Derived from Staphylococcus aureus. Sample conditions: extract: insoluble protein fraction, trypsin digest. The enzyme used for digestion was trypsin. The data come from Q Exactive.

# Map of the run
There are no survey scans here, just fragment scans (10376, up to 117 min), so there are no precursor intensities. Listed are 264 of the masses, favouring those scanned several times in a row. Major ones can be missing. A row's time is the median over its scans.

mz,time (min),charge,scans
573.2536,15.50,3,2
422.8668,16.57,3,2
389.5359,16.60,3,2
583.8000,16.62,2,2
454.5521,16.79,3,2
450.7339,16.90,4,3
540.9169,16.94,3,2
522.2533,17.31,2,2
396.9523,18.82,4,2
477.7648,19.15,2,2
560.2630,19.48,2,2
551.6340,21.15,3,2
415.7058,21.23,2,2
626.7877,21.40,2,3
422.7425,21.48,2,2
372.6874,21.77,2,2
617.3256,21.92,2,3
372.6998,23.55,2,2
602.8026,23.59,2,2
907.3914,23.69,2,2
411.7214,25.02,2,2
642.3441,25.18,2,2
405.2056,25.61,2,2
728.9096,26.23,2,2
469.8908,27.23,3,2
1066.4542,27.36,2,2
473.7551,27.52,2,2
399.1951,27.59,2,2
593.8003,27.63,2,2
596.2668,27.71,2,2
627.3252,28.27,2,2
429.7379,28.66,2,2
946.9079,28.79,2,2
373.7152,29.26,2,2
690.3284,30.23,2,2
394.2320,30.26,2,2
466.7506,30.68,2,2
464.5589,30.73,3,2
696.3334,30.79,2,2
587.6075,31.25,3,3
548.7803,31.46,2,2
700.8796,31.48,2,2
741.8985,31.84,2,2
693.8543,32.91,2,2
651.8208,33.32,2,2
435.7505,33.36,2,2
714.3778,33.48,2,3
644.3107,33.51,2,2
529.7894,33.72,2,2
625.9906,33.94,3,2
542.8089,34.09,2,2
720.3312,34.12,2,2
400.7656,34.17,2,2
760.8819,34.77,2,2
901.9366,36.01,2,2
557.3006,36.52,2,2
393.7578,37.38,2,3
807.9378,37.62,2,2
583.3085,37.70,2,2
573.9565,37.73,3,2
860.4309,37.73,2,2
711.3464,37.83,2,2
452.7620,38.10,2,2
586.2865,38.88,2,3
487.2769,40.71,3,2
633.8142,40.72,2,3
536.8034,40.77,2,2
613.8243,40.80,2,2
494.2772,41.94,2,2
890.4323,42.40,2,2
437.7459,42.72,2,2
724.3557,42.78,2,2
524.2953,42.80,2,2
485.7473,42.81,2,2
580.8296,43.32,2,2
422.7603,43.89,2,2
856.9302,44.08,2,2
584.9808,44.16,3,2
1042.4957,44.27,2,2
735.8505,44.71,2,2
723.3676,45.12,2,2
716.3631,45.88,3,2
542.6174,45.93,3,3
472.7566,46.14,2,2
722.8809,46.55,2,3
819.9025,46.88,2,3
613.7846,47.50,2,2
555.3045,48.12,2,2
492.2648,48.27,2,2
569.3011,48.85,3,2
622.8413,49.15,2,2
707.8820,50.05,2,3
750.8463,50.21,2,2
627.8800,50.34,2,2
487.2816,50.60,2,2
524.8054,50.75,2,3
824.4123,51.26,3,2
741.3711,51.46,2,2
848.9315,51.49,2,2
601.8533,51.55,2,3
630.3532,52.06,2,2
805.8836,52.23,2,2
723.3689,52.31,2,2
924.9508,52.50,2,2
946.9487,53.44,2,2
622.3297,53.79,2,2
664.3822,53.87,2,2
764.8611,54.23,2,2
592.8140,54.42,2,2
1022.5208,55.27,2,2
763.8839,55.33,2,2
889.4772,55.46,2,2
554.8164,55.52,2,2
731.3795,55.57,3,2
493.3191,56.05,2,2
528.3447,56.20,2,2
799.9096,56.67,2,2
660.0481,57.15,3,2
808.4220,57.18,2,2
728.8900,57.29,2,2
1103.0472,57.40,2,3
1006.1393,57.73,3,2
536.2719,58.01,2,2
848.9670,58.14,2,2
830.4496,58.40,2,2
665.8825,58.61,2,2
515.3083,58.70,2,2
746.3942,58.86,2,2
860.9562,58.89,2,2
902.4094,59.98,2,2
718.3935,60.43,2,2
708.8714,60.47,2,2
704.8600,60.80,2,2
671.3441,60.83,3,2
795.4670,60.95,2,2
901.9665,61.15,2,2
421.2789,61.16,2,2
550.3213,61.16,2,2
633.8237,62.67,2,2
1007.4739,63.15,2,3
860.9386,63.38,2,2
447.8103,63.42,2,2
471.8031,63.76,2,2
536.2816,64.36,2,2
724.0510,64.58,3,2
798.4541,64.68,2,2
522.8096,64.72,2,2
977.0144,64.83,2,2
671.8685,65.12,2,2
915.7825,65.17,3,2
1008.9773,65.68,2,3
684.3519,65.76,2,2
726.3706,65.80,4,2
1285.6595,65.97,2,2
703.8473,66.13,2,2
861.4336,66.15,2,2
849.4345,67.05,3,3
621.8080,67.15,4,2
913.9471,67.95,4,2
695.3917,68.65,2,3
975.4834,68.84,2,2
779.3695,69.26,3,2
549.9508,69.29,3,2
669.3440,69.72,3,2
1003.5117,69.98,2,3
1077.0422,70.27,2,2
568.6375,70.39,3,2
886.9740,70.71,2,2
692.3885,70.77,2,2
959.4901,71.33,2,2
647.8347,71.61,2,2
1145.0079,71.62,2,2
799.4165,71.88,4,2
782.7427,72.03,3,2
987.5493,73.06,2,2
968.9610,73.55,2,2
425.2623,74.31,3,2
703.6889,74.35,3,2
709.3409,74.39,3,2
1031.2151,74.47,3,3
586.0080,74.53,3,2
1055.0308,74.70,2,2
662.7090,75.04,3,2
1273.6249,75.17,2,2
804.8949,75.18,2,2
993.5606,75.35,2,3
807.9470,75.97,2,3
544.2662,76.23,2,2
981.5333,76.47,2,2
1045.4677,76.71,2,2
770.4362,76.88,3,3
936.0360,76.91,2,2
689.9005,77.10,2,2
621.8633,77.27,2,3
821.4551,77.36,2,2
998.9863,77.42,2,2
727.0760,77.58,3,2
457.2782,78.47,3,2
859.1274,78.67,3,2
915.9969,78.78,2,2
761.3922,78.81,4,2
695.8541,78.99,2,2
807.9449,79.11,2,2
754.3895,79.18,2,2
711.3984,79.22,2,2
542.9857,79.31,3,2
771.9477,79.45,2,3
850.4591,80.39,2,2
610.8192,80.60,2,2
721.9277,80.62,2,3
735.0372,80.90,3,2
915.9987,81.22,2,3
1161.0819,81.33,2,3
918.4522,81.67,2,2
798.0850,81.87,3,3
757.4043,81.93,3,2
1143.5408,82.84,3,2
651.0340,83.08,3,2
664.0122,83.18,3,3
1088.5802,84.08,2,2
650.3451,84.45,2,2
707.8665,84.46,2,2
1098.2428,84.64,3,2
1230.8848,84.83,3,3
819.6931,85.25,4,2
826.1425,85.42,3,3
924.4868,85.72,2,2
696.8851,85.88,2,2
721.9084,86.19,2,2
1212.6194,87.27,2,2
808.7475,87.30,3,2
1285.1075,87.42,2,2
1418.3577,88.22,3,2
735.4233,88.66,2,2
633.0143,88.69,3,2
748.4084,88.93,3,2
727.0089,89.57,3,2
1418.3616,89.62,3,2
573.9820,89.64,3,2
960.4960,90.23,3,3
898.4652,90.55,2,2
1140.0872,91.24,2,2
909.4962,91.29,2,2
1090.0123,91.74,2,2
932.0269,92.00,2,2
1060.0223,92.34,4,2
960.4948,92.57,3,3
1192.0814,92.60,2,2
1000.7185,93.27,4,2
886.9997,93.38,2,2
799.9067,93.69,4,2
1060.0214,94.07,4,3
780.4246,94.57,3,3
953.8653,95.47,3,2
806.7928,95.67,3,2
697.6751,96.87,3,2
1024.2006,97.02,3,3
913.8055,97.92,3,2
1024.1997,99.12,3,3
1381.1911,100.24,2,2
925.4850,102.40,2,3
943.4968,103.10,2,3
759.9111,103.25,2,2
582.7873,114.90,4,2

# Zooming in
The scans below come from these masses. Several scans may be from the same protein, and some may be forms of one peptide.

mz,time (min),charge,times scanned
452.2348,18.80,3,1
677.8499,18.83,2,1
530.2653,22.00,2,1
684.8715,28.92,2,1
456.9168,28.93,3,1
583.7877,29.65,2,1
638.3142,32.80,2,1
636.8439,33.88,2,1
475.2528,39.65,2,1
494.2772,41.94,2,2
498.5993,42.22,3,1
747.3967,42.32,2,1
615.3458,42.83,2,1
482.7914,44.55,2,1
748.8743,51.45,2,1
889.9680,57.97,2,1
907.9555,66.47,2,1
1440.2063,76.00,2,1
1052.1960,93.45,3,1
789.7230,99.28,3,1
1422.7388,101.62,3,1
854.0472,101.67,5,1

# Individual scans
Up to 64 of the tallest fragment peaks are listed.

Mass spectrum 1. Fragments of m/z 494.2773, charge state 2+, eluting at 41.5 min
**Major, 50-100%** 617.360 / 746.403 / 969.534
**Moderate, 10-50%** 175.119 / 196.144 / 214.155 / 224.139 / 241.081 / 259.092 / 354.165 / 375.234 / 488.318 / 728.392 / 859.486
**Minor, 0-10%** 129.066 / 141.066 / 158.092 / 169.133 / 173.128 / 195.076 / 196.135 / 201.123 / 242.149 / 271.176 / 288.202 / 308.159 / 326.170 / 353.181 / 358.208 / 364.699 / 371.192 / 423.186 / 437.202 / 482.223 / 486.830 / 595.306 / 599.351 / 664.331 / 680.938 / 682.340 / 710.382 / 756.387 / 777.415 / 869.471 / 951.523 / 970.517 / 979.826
Assigned peaks: y1 +R 175.119 | y2 +L 288.202 | y3 +S 375.234 | y4 +L 488.318 | y5 +E 617.360 | y6 +E 746.403 | y7 +L 859.486 | b2 +QL 242.149 | b3 +E 371.192 | y1-NH3 158.092 | y2-NH3 271.176 | y3-NH3 358.208 | y5-H2O 599.351 | y6-H2O 728.392 | y6-H2O^2+ 364.699 | b2-H2O 224.139 | b3-H2O 353.181 | b3-NH3 354.165 | b4-H2O 482.223 | b5-H2O 595.306 | b6-H2O 682.340 | a2 214.155 | internal LS-CO 173.128 | internal LS 201.123 | internal EE-H2O 241.081 | internal EE 259.092
Sequences that fit:
- QLEELSLR: 0.99
From: Aspartate--tRNA ligase (aspS, P67014)

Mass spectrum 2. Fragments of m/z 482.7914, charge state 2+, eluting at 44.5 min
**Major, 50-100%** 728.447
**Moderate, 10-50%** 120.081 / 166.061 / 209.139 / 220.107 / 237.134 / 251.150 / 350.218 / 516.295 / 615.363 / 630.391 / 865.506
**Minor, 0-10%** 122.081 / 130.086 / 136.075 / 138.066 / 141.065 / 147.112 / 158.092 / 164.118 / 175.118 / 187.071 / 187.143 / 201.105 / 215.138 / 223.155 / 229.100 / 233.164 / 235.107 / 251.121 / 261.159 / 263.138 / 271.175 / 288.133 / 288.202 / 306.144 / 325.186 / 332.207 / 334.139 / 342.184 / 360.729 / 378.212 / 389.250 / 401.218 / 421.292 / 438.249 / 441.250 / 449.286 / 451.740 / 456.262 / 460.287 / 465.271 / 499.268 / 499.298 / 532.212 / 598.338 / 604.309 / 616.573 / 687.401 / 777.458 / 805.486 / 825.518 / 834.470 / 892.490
Assigned peaks: y1 +R 175.118 | y2 +L 288.202 | y4 +PM 516.295 | y5 +V 615.363 | y6 +L 728.447 | y7 +H 865.506 | b2 +VH 237.134 | b3 +L 350.218 | b4 +V 449.286 | y1-NH3 158.092 | y2-NH3 271.175 | y4-NH3 499.268 | y5-NH3 598.338 | b3-H2O 332.207 | a2 209.139 | a4 421.292 | internal PM-CO 201.105 | internal HL-CO 223.155 | internal PM 229.100 | internal HL 251.150 | internal PML 342.184 | internal LVPM 441.250
Sequences that fit:
- VHLVPMLR: 0.99
From: Hydrolase in agr operon (P55177)
Likely interfering peptide: ADFIGATIR/2 at m/z 482.27, with b2 187.071 | b3 334.139 | y3 389.250 | y4 460.287 | y6 630.391 | y7 777.458 | y8 892.490

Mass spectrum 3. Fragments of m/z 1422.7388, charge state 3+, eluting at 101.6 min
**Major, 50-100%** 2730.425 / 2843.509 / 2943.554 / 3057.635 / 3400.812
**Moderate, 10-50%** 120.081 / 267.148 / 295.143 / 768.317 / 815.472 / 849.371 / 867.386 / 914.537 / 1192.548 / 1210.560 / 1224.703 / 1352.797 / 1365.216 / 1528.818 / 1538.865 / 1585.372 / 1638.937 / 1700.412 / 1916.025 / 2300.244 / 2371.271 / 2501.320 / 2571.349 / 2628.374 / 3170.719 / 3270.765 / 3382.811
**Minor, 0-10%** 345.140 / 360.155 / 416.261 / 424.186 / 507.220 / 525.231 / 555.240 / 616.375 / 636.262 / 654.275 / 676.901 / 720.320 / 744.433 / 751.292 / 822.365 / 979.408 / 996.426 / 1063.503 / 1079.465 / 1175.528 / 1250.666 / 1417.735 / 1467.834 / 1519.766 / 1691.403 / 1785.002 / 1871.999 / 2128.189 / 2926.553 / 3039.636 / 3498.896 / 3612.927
Assigned peaks: y4 416.261 | y6 +SL 616.375 | y7 +Q 744.433 | y8 +A 815.472 | y9 +V 914.537 | y12 +PNV 1224.703 | y13 +K 1352.797 | y13^2+ 676.901 | y14 +D 1467.834 | y15 +A 1538.865 | y17 +FV 1785.002 | y18 +M 1916.025 | y20 +LV 2128.189 | y22 +GD 2300.244 | y23 +A 2371.271 | y24^2+ +E 1250.666 | y25 +A 2571.349 | y26 +G 2628.374 | y27^2+ +T 1365.216 | y29 +TL 2943.554 | y30^2+ +L 1528.818 | y31^2+ +L 1585.372 | y32 +T 3270.765 | y33^2+ +E 1700.412 | y34 +V 3498.896 | y35 +N 3612.927 | b2 +FF 295.143 | b3 +E 424.186 | b4 +T 525.231 | b5 +E 654.275 | b6 +N 768.317 | b7 +V 867.386 | b8 +E 996.426 | b10 +TL 1210.560 | y33-NH3 3382.811 | y33-H2O^2+ 1691.403 | b4-H2O 507.220 | b5-H2O 636.262 | b6-NH3 751.292 | b7-H2O 849.371 | b8-NH3 979.408 | b9-H2O 1079.465 | b10-H2O 1192.548 | b13-H2O 1519.766 | a2 267.148 | internal TEN 345.140 | Imm-F 120.081
Sequences that fit:
- FFETENVETLLTLTGAEAGDLVMFVADKPNVVAQSLGALR: 0.99
From: Aspartate--tRNA ligase (aspS, P67014)

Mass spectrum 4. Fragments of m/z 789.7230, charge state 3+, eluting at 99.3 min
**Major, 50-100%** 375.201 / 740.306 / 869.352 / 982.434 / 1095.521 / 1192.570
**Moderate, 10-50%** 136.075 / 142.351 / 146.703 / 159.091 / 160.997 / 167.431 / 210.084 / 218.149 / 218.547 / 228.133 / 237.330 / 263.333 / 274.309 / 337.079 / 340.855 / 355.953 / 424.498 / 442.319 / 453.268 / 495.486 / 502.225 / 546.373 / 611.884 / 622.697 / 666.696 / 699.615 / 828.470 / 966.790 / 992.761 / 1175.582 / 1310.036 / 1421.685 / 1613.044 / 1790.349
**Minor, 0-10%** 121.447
Assigned peaks: y2 +AK 218.149 | y6 740.306 | y7 +E 869.352 | y8 +L 982.434 | y9 +L 1095.521 | y10 +P 1192.570 | b2 +LN 228.133 | b3 +F 375.201 | b9 1175.582 | internal PLLE 453.268 | internal WVTD 502.225 | Imm-Y 136.075 | Imm-W 159.091
Sequences that fit:
- LNFLWVTDWPLLEYDEDAK: 0.90
From: Aspartate--tRNA ligase (aspS, P67014)

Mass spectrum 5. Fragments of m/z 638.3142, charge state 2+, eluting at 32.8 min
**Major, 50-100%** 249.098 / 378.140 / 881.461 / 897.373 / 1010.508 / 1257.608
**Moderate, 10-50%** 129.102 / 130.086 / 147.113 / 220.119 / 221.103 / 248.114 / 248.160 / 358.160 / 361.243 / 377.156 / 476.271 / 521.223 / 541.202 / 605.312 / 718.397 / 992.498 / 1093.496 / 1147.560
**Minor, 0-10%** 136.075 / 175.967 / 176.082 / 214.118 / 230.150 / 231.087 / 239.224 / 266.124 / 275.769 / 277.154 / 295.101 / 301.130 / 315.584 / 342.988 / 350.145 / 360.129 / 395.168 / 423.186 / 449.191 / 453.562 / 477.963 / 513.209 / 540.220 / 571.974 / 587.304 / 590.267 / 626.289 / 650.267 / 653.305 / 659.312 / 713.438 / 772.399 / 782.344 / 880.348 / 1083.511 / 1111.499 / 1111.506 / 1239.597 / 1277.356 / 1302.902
Assigned peaks: y1 +K 147.113 | y2 +T 248.160 | y3 +I 361.243 | y4 +D 476.271 | y5 +E 605.312 | y6 +L 718.397 | y7 +Y 881.461 | y8 +E 1010.508 | y9 +H 1147.560 | b2 +QH 266.124 | b3 +E 395.168 | y1-H2O 129.102 | y1-NH3 130.086 | y2-H2O 230.150 | y5-H2O 587.304 | y8-H2O 992.498 | b2-H2O 248.114 | b2-NH3 249.098 | b3-H2O 377.156 | b3-NH3 378.140 | b4-H2O 540.220 | b4-NH3 541.202 | b5-H2O 653.305 | b6-H2O 782.344 | b7-H2O 897.373 | b7-H2O^2+ 449.191 | b9-H2O 1111.506 | internal YL 277.154 | internal LED 358.160 | internal YLED 521.223 | Imm-Y 136.075
Sequences that fit:
- QHEYLEDITK: 0.99
From: Zinc-type alcohol dehydrogenase-like protein (ACR79_07220, A0A0D3Q9M2)

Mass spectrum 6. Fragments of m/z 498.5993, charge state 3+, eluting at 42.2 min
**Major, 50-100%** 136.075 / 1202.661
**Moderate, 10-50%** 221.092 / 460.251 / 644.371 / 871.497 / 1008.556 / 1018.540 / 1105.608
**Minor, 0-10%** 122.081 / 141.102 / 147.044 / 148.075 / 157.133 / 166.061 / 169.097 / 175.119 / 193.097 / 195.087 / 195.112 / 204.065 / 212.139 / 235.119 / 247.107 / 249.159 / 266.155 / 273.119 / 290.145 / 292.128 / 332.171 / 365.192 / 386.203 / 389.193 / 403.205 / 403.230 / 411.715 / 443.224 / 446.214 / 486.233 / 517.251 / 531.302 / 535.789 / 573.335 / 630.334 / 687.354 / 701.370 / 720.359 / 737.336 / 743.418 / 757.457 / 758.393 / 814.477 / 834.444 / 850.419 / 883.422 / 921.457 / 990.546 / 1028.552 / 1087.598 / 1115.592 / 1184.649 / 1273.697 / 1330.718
Assigned peaks: y1 +R 175.119 | y2 +D 290.145 | y3 +L 403.230 | y4 +G 460.251 | y5 +L 573.335 | y6 +A 644.371 | y7 +I 757.457 | y8 +G 814.477 | y9 +G 871.497 | y10 +H 1008.556 | y11 +P 1105.608 | y12 +P 1202.661 | y13 +A 1273.697 | y14 +G 1330.718 | b2 +YG 221.092 | b3 +A 292.128 | b5 +PP 486.233 | b8 +HGG 737.336 | b9 +I 850.419 | b10 +A 921.457 | y2-NH3 273.119 | y3-NH3 386.203 | y4-NH3 443.224 | y10-H2O 990.546 | y11-H2O 1087.598 | y12-H2O 1184.649 | a2 193.097 | internal AP-CO 141.102 | internal AP 169.097 | internal HG 195.087 | internal PP 195.112 | internal PH 235.119 | internal PPH 332.171 | internal HGGI 365.192 | internal PPHG 389.193 | internal APPH 403.205 | internal PPHGG 446.214 | Imm-Y 136.075
Sequences that fit:
- YGAPPHGGIALGLDR: 0.99
From: Aspartate--tRNA ligase (aspS, P67014)

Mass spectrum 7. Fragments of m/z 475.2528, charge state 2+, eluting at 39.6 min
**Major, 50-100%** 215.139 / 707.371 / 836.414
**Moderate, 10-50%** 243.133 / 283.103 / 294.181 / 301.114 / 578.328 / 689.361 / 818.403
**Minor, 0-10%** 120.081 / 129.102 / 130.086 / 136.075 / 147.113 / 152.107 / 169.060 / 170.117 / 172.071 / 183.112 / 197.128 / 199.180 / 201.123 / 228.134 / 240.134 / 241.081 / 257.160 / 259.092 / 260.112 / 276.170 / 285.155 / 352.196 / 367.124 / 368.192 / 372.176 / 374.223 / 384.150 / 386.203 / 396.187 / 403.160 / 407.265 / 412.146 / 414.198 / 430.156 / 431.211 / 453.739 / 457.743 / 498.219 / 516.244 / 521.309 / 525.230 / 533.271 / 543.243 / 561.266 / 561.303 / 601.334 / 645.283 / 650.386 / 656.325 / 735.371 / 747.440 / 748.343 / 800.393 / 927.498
Assigned peaks: y1 +K 147.113 | y2 +F 294.181 | y3 +L 407.265 | y4 +N 521.309 | y5 +G 578.328 | y6 +E 707.371 | y7 +E 836.414 | b2 +LE 243.133 | b3 +E 372.176 | b5 +GN 543.243 | b6 +L 656.325 | y1-H2O 129.102 | y1-NH3 130.086 | y2-H2O 276.170 | y5-NH3 561.303 | y6-H2O 689.361 | y7-H2O 818.403 | b5-H2O 525.230 | a2 215.139 | internal GN 172.071 | internal NL 228.134 | internal EE-H2O 241.081 | internal EE 259.092 | internal EGN-H2O 283.103 | internal GNL 285.155 | internal EGN 301.114 | internal EGNL 414.198 | internal EEGN 430.156 | Imm-F 120.081
Sequences that fit:
- LEEGNLFK: 0.99
From: Zinc-type alcohol dehydrogenase-like protein (ACR79_07220, A0A0D3Q9M2)

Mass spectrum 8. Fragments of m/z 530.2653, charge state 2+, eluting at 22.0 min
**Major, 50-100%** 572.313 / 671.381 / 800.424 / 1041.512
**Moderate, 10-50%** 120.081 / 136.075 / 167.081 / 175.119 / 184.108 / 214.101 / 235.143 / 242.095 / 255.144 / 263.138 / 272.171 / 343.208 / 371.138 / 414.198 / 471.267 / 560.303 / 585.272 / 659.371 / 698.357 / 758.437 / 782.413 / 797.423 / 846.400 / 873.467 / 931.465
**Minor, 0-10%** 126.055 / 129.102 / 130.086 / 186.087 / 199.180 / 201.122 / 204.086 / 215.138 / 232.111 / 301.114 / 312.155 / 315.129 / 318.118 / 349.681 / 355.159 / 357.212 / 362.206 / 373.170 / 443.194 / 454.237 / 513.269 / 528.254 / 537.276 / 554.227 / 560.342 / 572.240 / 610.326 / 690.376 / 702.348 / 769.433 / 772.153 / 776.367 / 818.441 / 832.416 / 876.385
Assigned peaks: y1 +R 175.119 | y2 +P 272.171 | y3 +A 343.208 | y4 +Q 471.267 | y5 +T 572.313 | y6 +V 671.381 | y7 +E 800.424 | y8 +M 931.465 | y2-NH3 255.144 | y4-NH3 454.237 | y7-H2O 782.413 | b2-H2O 242.095 | b3-H2O 371.138 | b5-NH3 572.240 | a2 232.111
Sequences that fit:
- QMEVTQAPR: 0.99
From: Zinc-type alcohol dehydrogenase-like protein (ACR79_07220, A0A0D3Q9M2)

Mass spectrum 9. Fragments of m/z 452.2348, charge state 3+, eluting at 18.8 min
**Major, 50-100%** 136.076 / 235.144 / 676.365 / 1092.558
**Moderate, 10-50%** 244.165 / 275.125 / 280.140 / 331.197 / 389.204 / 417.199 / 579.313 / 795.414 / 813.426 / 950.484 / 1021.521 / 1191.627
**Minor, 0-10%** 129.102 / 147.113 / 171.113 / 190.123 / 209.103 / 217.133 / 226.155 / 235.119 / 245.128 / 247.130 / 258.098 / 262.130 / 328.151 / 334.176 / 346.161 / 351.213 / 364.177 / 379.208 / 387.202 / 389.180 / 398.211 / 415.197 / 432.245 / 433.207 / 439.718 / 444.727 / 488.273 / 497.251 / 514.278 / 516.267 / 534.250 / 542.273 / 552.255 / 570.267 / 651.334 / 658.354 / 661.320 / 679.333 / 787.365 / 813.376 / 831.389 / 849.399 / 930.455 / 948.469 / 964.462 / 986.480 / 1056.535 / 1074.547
Assigned peaks: y1 +K 147.113 | y2 +P 244.165 | y3 +S 331.197 | y4 +T 432.245 | y5 +F 579.313 | y6 +P 676.365 | y7 +H 813.426 | y8 +H 950.484 | y9 +A 1021.521 | y10 +A 1092.558 | y11 +V 1191.627 | b3 +YVA 334.176 | b5 +AH 542.273 | b6 +H 679.333 | y1-H2O 129.102 | y2-H2O 226.155 | y6-H2O 658.354 | y7-H2O 795.414 | y7-H2O^2+ 398.211 | y10-H2O 1074.547 | b2-H2O 245.128 | b4-H2O 387.202 | b6-H2O 661.320 | a2 235.144 | a5 514.278 | a6 651.334 | internal VA 171.113 | internal AH 209.103 | internal HP 235.119 | internal HH-CO 247.130 | internal HH 275.125 | internal AAH 280.140 | internal AHH 346.161 | internal VAAH 379.208 | internal AAHH 417.199 | internal PFTS 433.207 | Imm-Y 136.076
Sequences that fit:
- YVAAHHPFTSPK: 0.99
From: Aspartate--tRNA ligase (aspS, P67014)

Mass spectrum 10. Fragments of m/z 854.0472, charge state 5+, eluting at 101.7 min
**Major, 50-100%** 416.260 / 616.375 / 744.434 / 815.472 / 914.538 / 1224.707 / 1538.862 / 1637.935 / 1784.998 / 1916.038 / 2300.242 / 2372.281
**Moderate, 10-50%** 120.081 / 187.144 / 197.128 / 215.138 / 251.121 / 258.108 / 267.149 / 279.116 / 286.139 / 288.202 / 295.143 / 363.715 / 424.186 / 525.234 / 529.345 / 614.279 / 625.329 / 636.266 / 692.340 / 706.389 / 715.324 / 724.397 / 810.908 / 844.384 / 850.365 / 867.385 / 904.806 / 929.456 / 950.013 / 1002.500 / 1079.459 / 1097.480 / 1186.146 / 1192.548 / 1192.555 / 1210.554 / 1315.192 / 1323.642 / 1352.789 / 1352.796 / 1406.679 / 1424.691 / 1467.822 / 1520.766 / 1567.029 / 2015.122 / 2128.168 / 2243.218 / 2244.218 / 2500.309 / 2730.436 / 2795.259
Same neutral mass as scan 3, at another charge and at about the same time. Recurring here: scan 3's y9, y12, y13, y14, y15, y17, y18 and y22.
Assigned peaks: y2 +LR 288.202 | y4 +GA 416.260 | y5 +L 529.345 | y6 +S 616.375 | y7 +Q 744.434 | y8 +A 815.472 | y9 +V 914.538 | y12 +PNV 1224.707 | y13 +K 1352.796 | y14 +D 1467.822 | y15 +A 1538.862 | y16 +V 1637.935 | y17 +F 1784.998 | y18 +M 1916.038 | y19 +V 2015.122 | y21 +DL 2243.218 | y22 +G 2300.242 | y23^2+ +A 1186.146 | y24 +E 2500.309 | b2 +FF 295.143 | b3 +E 424.186 | b4 +T 525.234 | b7 +ENV 867.385 | b9 +ET 1097.480 | b10 +L 1210.554 | b11 +L 1323.642 | b12 +T 1424.691 | y7-H2O^2+ 363.715 | y18-NH3^2+ 950.013 | b5-H2O 636.266 | b7-NH3 850.365 | b9-H2O 1079.459 | b10-H2O 1192.555 | b12-H2O 1406.679 | a2 267.149 | internal TL-CO 187.144 | internal TL-H2O 197.128 | internal TL 215.138 | internal MF-CO 251.121 | internal GAE 258.108 | internal MF 279.116 | internal GDL 286.139 | Imm-F 120.081 | y21 M+1 2244.218
Sequences that fit:
- FFETENVETLLTLTGAEAGDLVMFVADKPNVVAQSLGALR: 0.99
From: Aspartate--tRNA ligase (aspS, P67014)

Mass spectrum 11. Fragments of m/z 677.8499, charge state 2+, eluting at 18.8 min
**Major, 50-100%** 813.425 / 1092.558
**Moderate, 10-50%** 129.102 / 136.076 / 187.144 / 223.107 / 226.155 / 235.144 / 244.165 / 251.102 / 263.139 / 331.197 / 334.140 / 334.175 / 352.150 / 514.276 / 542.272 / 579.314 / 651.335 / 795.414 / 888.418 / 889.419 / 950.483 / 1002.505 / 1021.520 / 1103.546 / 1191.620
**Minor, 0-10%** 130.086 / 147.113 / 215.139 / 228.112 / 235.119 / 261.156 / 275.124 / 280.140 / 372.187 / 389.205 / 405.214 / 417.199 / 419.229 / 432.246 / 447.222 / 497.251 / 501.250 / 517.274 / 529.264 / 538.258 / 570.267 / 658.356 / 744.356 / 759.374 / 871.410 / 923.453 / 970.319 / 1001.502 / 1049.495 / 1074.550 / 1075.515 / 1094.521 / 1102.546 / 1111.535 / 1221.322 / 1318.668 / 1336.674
The same neutral mass as scan 9, in a different charge state and at about the same time. The peaks in common include that scan's y3, y4, y5, y7, y8, y9, y10 and y11.
Assigned peaks: y1 +K 147.113 | y2 +P 244.165 | y3 +S 331.197 | y4 +T 432.246 | y5 +F 579.314 | y7 +HP 813.425 | y8 +H 950.483 | y9 +A 1021.520 | y10 +A 1092.558 | y11 +V 1191.620 | b2 +YV 263.139 | b3 +A 334.175 | b4 +A 405.214 | b5 +H 542.272 | b8 +HPF 923.453 | b10 +TS 1111.535 | y1-H2O 129.102 | y1-NH3 130.086 | y2-H2O 226.155 | y6-H2O 658.356 | y7-H2O 795.414 | y10-H2O 1074.550 | a2 235.144 | a5 514.276 | internal HP 235.119 | internal HH 275.124 | internal AAH 280.140 | internal AAHH 417.199 | Imm-Y 136.076
Sequences that fit:
- YVAAHHPFTSPK: 0.95
From: Aspartate--tRNA ligase (aspS, P67014)

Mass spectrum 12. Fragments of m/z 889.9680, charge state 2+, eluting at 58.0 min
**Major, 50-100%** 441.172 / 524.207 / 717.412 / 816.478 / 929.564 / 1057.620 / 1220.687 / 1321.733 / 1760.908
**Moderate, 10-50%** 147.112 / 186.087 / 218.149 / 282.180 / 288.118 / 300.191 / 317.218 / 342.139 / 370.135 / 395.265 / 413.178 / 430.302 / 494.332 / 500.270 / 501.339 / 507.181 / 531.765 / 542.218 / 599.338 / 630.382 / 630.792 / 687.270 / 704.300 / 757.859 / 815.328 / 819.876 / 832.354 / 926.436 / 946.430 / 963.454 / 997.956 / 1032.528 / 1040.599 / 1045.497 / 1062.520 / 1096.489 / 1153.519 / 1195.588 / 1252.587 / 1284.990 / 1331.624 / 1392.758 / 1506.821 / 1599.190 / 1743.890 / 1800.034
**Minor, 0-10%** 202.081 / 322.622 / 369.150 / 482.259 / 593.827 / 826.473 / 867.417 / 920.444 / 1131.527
Assigned peaks: y1 +K 147.112 | y2 +A 218.149 | y3 +V 317.218 | y4 +I 430.302 | y5 +A 501.339 | y6 +E 630.382 | y7 +S 717.412 | y8 +V 816.478 | y9 +L 929.564 | y10 +Q 1057.620 | y11 +Y 1220.687 | y12 +T 1321.733 | y14 +NA 1506.821 | b2 +QG 186.087 | b9 963.454 | b10 +V 1062.520 | y3-NH3 300.191 | y10-NH3 1040.599 | b4-H2O 369.150 | b4-NH3 370.135 | b5-NH3 441.172 | b6-NH3 542.218 | b7-H2O 704.300 | b8-H2O 832.354 | b9-NH3 946.430 | b10-NH3 1045.497 | b13-H2O 1331.624 | internal SN 202.081 | internal SEA 288.118
Sequences that fit:
- QGSNATYQLVSEAIVAK: 0.99
From: Zinc-type alcohol dehydrogenase-like protein (ACR79_07220, A0A0D3Q9M2)

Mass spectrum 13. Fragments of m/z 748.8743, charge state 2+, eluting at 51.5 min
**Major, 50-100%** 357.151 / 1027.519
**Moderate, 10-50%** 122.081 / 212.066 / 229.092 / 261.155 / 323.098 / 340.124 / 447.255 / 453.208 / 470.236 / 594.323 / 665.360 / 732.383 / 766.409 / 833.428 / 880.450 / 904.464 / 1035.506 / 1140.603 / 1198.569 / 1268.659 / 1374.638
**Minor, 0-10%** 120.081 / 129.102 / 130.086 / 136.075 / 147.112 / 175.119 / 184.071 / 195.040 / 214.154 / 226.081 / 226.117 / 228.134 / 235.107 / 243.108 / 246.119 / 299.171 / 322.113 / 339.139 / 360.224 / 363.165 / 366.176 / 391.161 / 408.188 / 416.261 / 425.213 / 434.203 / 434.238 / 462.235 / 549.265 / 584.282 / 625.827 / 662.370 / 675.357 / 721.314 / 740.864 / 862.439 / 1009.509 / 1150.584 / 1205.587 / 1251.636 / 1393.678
Assigned peaks: y1 +K 147.112 | y2 +N 261.155 | y3 +V 360.224 | y4 +S 447.255 | y5 +F 594.323 | y6 +A 665.360 | y7 +T 766.409 | y8 +N 880.450 | y9 +F 1027.519 | y10 +I 1140.603 | y11 +Q 1268.659 | b2 +NN 229.092 | b3 +Q 357.151 | b4 +I 470.236 | y1-H2O 129.102 | y1-NH3 130.086 | y8-H2O 862.439 | y9-H2O 1009.509 | y11-NH3 1251.636 | y11-H2O^2+ 625.827 | b2-NH3 212.066 | b3-H2O 339.139 | b3-NH3 340.124 | b4-NH3 453.208 | internal FS 235.107 | internal NQ 243.108 | internal FNT 363.165 | internal FNTA 434.203 | Imm-F 120.081
Sequences that fit:
- NNQIFNTAFSVNK: 0.90
From: Hydrolase in agr operon (P55177)

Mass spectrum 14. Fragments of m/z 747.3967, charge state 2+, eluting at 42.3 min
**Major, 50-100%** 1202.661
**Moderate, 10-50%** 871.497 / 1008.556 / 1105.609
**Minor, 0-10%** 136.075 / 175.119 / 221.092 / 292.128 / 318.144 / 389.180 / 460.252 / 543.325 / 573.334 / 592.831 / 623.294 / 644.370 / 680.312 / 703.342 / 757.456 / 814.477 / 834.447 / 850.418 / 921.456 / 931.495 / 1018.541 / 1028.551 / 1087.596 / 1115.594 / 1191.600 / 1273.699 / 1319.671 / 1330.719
The same neutral mass as scan 6, in a different charge state and at about the same time. The peaks in common include scan 6's y7, y8, y9, y10, y11, y12, y13 and y14.
Assigned peaks: y1 +R 175.119 | y4 +GLD 460.252 | y5 +L 573.334 | y6 +A 644.370 | y7 +I 757.456 | y8 +G 814.477 | y9 +G 871.497 | y10 +H 1008.556 | y11 +P 1105.609 | y12 +P 1202.661 | y13 +A 1273.699 | y14 +G 1330.719 | b2 +YG 221.092 | b3 +A 292.128 | b4 +P 389.180 | b6 +PH 623.294 | b7 +G 680.312 | b9 +GI 850.418 | b10 +A 921.456 | b14 1319.671 | y11-H2O 1087.596 | y12-H2O^2+ 592.831 | Imm-Y 136.075
Sequences that fit:
- YGAPPHGGIALGLDR: 0.99
From: Aspartate--tRNA ligase (aspS, P67014)

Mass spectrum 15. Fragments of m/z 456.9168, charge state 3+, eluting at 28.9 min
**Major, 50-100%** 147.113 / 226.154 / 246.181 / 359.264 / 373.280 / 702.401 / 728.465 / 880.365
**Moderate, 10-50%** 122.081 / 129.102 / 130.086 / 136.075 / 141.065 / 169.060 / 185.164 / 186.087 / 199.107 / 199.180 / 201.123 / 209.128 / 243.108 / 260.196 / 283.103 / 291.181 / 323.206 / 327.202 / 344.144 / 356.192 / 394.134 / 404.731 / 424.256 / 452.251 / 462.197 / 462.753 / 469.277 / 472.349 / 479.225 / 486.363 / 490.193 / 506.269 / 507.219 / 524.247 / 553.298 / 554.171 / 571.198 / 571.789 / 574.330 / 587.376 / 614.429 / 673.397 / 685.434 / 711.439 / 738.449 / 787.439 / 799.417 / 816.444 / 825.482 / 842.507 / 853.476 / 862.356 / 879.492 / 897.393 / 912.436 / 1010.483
Assigned peaks: y1 +K 147.113 | y2 +V 246.181 | y3 +L 359.264 | y4 +I 472.349 | y5 +D 587.376 | y6 +D 702.401 | y7 +N 816.444 | b2 +KP 226.154 | b3 +T 327.202 | b4 +P 424.256 | b5 +E 553.298 | b8 +NDD 897.393 | b9 +I 1010.483 | y1-H2O 129.102 | y1-NH3 130.086 | y7-NH3 799.417 | b2-NH3 209.128 | b8-NH3 880.365 | internal PT 199.107 | internal DDI 344.144 | internal PENDD 571.198
Sequences that fit:
- KPTPENDDILVK: 0.99
From: Zinc-type alcohol dehydrogenase-like protein (ACR79_07220, A0A0D3Q9M2)
Likely interfering peptide: ANNQIILK/2 at m/z 457.28, with b2 186.087 | y2 260.196 | y3 373.280 | y4 486.363 | y6 728.465 | y7 842.507

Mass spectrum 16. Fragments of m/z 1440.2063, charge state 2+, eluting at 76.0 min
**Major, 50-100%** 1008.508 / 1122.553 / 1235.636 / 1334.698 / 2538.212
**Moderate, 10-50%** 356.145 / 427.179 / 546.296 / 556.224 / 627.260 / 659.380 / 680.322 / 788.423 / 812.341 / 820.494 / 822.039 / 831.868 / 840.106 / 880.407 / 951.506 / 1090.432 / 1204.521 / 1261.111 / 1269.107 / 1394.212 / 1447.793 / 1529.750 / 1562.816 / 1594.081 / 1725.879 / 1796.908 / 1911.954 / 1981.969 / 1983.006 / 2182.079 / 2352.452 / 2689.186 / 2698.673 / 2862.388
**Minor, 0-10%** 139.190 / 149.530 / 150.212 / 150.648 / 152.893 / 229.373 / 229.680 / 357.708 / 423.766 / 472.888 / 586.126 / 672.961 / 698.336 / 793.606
Assigned peaks: y6 546.296 | y7 +L 659.380 | y8 +E 788.423 | y10 +GY 1008.508 | y11 +N 1122.553 | y12 +L 1235.636 | y13 +V 1334.698 | y14 +I 1447.793 | y15 +D 1562.816 | y16 +Y 1725.879 | y17 +A 1796.908 | y19 +AN 1981.969 | y21 +AE 2182.079 | y24^2+ +PEE 1269.107 | b7 698.336 | b7-H2O 680.322 | b9-H2O 880.407 | internal PEE 356.145 | internal APEE 427.179 | internal PEEAE 556.224 | internal PEEAEA 627.260
Sequences that fit:
- LGTAPEEAEANAYDIVLNGYELGGGSIR: 0.99
From: Aspartate--tRNA ligase (aspS, P67014)

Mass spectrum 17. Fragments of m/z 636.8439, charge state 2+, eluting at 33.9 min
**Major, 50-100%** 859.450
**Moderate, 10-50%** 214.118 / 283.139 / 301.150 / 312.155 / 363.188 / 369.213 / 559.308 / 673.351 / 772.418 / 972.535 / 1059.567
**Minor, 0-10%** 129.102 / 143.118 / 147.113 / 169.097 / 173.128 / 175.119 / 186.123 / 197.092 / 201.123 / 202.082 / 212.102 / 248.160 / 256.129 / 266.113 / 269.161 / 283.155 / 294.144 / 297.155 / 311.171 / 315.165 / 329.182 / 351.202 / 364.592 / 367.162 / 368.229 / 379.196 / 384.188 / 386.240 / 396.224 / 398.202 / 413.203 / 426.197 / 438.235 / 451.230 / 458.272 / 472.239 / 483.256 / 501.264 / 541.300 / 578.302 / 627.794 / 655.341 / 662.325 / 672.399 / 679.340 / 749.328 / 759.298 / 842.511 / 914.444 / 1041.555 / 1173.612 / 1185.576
Assigned peaks: y1 +K 147.113 | y2 +T 248.160 | y3 +D 363.188 | y5 +PV 559.308 | y6 +N 673.351 | y7 +V 772.418 | y8 +S 859.450 | y9 +I 972.535 | y10 +S 1059.567 | y11 +N 1173.612 | b2 +VN 214.118 | b3 +S 301.150 | b5 +IS 501.264 | y1-H2O 129.102 | y5-H2O 541.300 | y6-H2O 655.341 | y10-H2O 1041.555 | y11-H2O^2+ 578.302 | b2-NH3 197.092 | b3-H2O 283.139 | b4-H2O 396.224 | b5-H2O 483.256 | a2 186.123 | internal SI-CO 173.128 | internal SI 201.123 | internal NS 202.082 | internal NP 212.102 | internal NSI-H2O 297.155 | internal VNP 311.171 | internal PVD 312.155 | internal NSI 315.165 | internal SVNP 398.202 | internal PVDT 413.203 | internal NPVD 426.197
Sequences that fit:
- VNSISVNPVDTK: 0.99
From: Zinc-type alcohol dehydrogenase-like protein (ACR79_07220, A0A0D3Q9M2)

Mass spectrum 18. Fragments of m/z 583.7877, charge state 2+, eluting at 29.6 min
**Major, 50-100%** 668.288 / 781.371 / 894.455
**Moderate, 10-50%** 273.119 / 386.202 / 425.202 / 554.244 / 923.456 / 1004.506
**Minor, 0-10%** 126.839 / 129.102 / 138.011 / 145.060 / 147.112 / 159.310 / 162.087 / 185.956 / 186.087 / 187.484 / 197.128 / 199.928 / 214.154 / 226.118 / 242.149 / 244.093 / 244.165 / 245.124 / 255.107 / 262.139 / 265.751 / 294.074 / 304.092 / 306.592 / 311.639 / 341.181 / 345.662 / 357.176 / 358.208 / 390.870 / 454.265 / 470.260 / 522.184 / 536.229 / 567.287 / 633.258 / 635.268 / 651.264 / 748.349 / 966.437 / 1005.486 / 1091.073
Assigned peaks: y1 +K 147.112 | y2 +D 262.139 | y3 +Y 425.202 | y4 +E 554.244 | y5 +N 668.288 | y6 +I 781.371 | y7 +L 894.455 | b2 +SG 145.060 | b3 +Q 273.119 | b4 +L 386.202 | y1-H2O 129.102 | y4-H2O 536.229 | y5-NH3 651.264 | y8-H2O 1004.506 | y8-NH3 1005.486 | b3-H2O 255.107 | a3 245.124 | a4 358.208 | internal GQ 186.087 | internal QL-CO 214.154 | internal QL 242.149 | internal NE 244.093 | internal INE 357.176 | internal LINE 470.260 | internal NEYD 522.184
Sequences that fit:
- SGQLINEYDK: 0.99
From: Hydrolase in agr operon (P55177)

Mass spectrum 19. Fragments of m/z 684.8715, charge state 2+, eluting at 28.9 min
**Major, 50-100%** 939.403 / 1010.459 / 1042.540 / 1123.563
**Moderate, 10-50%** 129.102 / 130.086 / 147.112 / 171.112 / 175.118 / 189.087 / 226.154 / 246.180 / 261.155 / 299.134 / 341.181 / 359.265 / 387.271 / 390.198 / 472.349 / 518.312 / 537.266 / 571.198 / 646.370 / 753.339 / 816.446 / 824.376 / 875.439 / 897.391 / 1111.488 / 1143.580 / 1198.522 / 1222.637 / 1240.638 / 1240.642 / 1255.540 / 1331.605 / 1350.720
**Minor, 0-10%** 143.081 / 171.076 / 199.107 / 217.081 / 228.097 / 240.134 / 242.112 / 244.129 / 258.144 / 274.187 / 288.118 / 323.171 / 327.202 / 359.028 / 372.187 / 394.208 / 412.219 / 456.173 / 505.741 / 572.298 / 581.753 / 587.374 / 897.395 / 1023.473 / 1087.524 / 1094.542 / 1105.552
Same neutral mass as scan 15, at another charge and at about the same time. Shared peaks include scan 15's b3, b8, y1, y2, y3, y4, y5 and y7.
Assigned peaks: y1 +K 147.112 | y2 +V 246.180 | y3 +L 359.265 | y4 +I 472.349 | y5 +D 587.374 | y7 +ND 816.446 | y9 +PE 1042.540 | y10 +T 1143.580 | y10^2+ 572.298 | y11 +P 1240.642 | b2 +KP 226.154 | b3 +T 327.202 | b8 897.395 | b9^2+ +I 505.741 | b10 +L 1123.563 | b11 +V 1222.637 | y1-H2O 129.102 | y1-NH3 130.086 | b10-H2O 1105.552 | internal PT 199.107 | internal PEND 456.173 | internal PENDD 571.198
Sequences that fit:
- KPTPENDDILVK: 0.99
From: Zinc-type alcohol dehydrogenase-like protein (ACR79_07220, A0A0D3Q9M2)
Likely interfering peptide: LGSTADASEFENK/2 at m/z 684.82, with b2 171.112 | b3 258.144 | y2 261.155 | y3 390.198 | y4 537.266 | y6 753.339 | y7 824.376 | y8 939.403 | y10 1111.488 | y11 1198.522 | y12 1255.540

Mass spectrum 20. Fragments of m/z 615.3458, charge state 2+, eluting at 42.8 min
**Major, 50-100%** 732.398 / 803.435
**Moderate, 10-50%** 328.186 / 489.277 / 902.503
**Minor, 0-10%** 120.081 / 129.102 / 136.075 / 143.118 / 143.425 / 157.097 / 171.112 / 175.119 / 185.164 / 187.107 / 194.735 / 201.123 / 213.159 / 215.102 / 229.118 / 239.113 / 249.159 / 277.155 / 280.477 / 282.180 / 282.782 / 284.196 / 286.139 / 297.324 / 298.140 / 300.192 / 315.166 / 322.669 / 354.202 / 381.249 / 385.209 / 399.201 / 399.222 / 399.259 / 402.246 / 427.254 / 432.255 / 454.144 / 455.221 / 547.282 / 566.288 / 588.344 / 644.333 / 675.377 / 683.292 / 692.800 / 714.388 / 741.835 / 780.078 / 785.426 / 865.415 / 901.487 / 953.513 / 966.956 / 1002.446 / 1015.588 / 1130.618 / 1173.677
Assigned peaks: y1 +R 175.119 | y3 +NI 402.246 | y4 +S 489.277 | y5 +V 588.344 | y6 +S 675.377 | y7 +G 732.398 | y8 +A 803.435 | y9 +V 902.503 | y10 +I 1015.588 | y11 +D 1130.618 | b2 +VD 215.102 | b3 +I 328.186 | b4 +V 427.254 | y7-H2O 714.388 | y8-H2O 785.426 | a2 187.107 | a3 300.192 | a4 399.259 | internal VA-CO 143.118 | internal VA 171.112 | internal IV-CO 185.164 | internal DI-CO 201.123 | internal IV 213.159 | internal DI 229.118 | internal IVA 284.196 | internal SNI 315.166 | internal DIVA 399.222
Sequences that fit:
- VDIVAGSVSNIR: 0.99
From: Hydrolase in agr operon (P55177)

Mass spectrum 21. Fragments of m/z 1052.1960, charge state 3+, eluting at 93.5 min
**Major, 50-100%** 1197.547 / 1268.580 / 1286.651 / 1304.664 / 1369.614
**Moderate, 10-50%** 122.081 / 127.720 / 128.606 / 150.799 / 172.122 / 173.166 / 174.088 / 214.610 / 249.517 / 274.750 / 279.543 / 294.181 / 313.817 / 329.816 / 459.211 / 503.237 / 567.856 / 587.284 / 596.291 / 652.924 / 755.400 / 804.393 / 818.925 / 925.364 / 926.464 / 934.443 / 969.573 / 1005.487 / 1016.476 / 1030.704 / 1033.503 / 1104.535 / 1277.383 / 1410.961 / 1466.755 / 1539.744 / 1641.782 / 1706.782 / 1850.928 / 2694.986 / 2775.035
Assigned peaks: y2 +FK 294.181 | y6 804.393 | y9 +YET 1197.547 | y10 +A 1268.580 | y11 +T 1369.614 | y13 +GI 1539.744 | y16 +PLT 1850.928 | b9 934.443 | b10 +A 1005.487 | b10^2+ 503.237 | b11 +V 1104.535 | b12^2+ +S 596.291 | b13 +L 1304.664 | y8-H2O 1016.476 | b9-NH3^2+ 459.211 | b12-H2O^2+ 587.284 | b13-H2O 1286.651
Sequences that fit:
- APHNISANEAVSLPLTGITAYETFFDTFK: 0.90
From: Zinc-type alcohol dehydrogenase-like protein (ACR79_07220, A0A0D3Q9M2)

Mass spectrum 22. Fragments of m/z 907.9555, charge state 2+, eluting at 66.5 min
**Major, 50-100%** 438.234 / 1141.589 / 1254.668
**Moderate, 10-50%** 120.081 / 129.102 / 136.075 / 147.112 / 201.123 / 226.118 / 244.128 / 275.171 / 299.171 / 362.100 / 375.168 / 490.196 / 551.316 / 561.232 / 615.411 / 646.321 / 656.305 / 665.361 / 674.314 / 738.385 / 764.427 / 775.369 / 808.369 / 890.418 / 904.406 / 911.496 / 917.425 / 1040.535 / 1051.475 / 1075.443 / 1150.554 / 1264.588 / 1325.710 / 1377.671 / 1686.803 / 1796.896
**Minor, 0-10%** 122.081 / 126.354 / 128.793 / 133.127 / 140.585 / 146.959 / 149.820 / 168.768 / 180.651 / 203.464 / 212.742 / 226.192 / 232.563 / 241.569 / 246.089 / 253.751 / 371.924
Assigned peaks: y1 +K 147.112 | y3 +GA 275.171 | y4 +Y 438.234 | y5 +I 551.316 | y6 +N 665.361 | y7 +V 764.427 | y8 +F 911.496 | y9 +E 1040.535 | y10 +T 1141.589 | y11 +L 1254.668 | y12 +A 1325.710 | y15 +DMD 1686.803 | b2 +KD 244.128 | b3 +M 375.168 | b4 +D 490.196 | b5 +A 561.232 | b6 +L 674.314 | b7 +T 775.369 | b8 +E 904.406 | b9 +F 1051.475 | b10 +V 1150.554 | b11 +N 1264.588 | b12 +I 1377.671 | y1-H2O 129.102 | y2-NH3 201.123 | b2-H2O 226.118 | b6-H2O 656.305 | a6 646.321 | internal DMD 362.100 | Imm-F 120.081 | Imm-Y 136.075
Sequences that fit:
- KDMDALTEFVNIYGAK: 0.99
From: Aspartate--tRNA ligase (aspS, P67014)

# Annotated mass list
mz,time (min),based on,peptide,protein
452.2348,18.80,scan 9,YVAAHHPFTSPK,aspS
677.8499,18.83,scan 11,YVAAHHPFTSPK,aspS
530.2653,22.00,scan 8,QMEVTQAPR,Zinc-type alcohol dehydrogenase-like protein (A0A0D3Q9M2)
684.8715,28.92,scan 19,KPTPENDDILVK,Zinc-type alcohol dehydrogenase-like protein (A0A0D3Q9M2)
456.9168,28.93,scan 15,KPTPENDDILVK,Zinc-type alcohol dehydrogenase-like protein (A0A0D3Q9M2)
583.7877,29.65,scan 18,SGQLINEYDK,Hydrolase in agr operon (P55177)
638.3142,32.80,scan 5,QHEYLEDITK,Zinc-type alcohol dehydrogenase-like protein (A0A0D3Q9M2)
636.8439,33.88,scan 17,VNSISVNPVDTK,Zinc-type alcohol dehydrogenase-like protein (A0A0D3Q9M2)
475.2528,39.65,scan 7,LEEGNLFK,Zinc-type alcohol dehydrogenase-like protein (A0A0D3Q9M2)
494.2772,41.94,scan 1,QLEELSLR,aspS
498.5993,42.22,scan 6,YGAPPHGGIALGLDR,aspS
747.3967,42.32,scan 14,YGAPPHGGIALGLDR,aspS
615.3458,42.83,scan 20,VDIVAGSVSNIR,Hydrolase in agr operon (P55177)
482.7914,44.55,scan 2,VHLVPMLR,Hydrolase in agr operon (P55177)
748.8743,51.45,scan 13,NNQIFNTAFSVNK,Hydrolase in agr operon (P55177)
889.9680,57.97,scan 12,QGSNATYQLVSEAIVAK,Zinc-type alcohol dehydrogenase-like protein (A0A0D3Q9M2)
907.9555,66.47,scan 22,KDMDALTEFVNIYGAK,aspS
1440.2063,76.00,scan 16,LGTAPEEAEANAYDIVLNGYELGGGSIR,aspS
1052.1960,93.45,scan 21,APHNISANEAVSLPLTGITAYETFFDTFK,Zinc-type alcohol dehydrogenase-like protein (A0A0D3Q9M2)
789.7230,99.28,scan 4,LNFLWVTDWPLLEYDEDAK,aspS
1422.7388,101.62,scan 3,FFETENVETLLTLTGAEAGDLVMFVADKPNVVAQSLGALR,aspS
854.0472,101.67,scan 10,FFETENVETLLTLTGAEAGDLVMFVADKPNVVAQSLGALR,aspS

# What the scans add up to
- Scans 1, 3, 4, 6, 9, 10, 11, 14, 16 and 22: 7 peptides of Aspartate--tRNA ligase (aspS, P67014). These scans cover residues 339-354, 373-412, 427-445, 447-458, 465-492, 526-540 and 578-585 of its 588 residues.
- Scans 2, 13, 18 and 20: 4 peptides of Hydrolase in agr operon (P55177). These scans cover residues 76-118 of its 261 residues.
- Scans 5, 7, 8, 12, 15, 17, 19 and 21: 7 peptides of Zinc-type alcohol dehydrogenase-like protein (ACR79_07220, A0A0D3Q9M2). These scans cover residues 12-19, 25-48, 51-59, 94-139 and 281-290 of its 333 residues.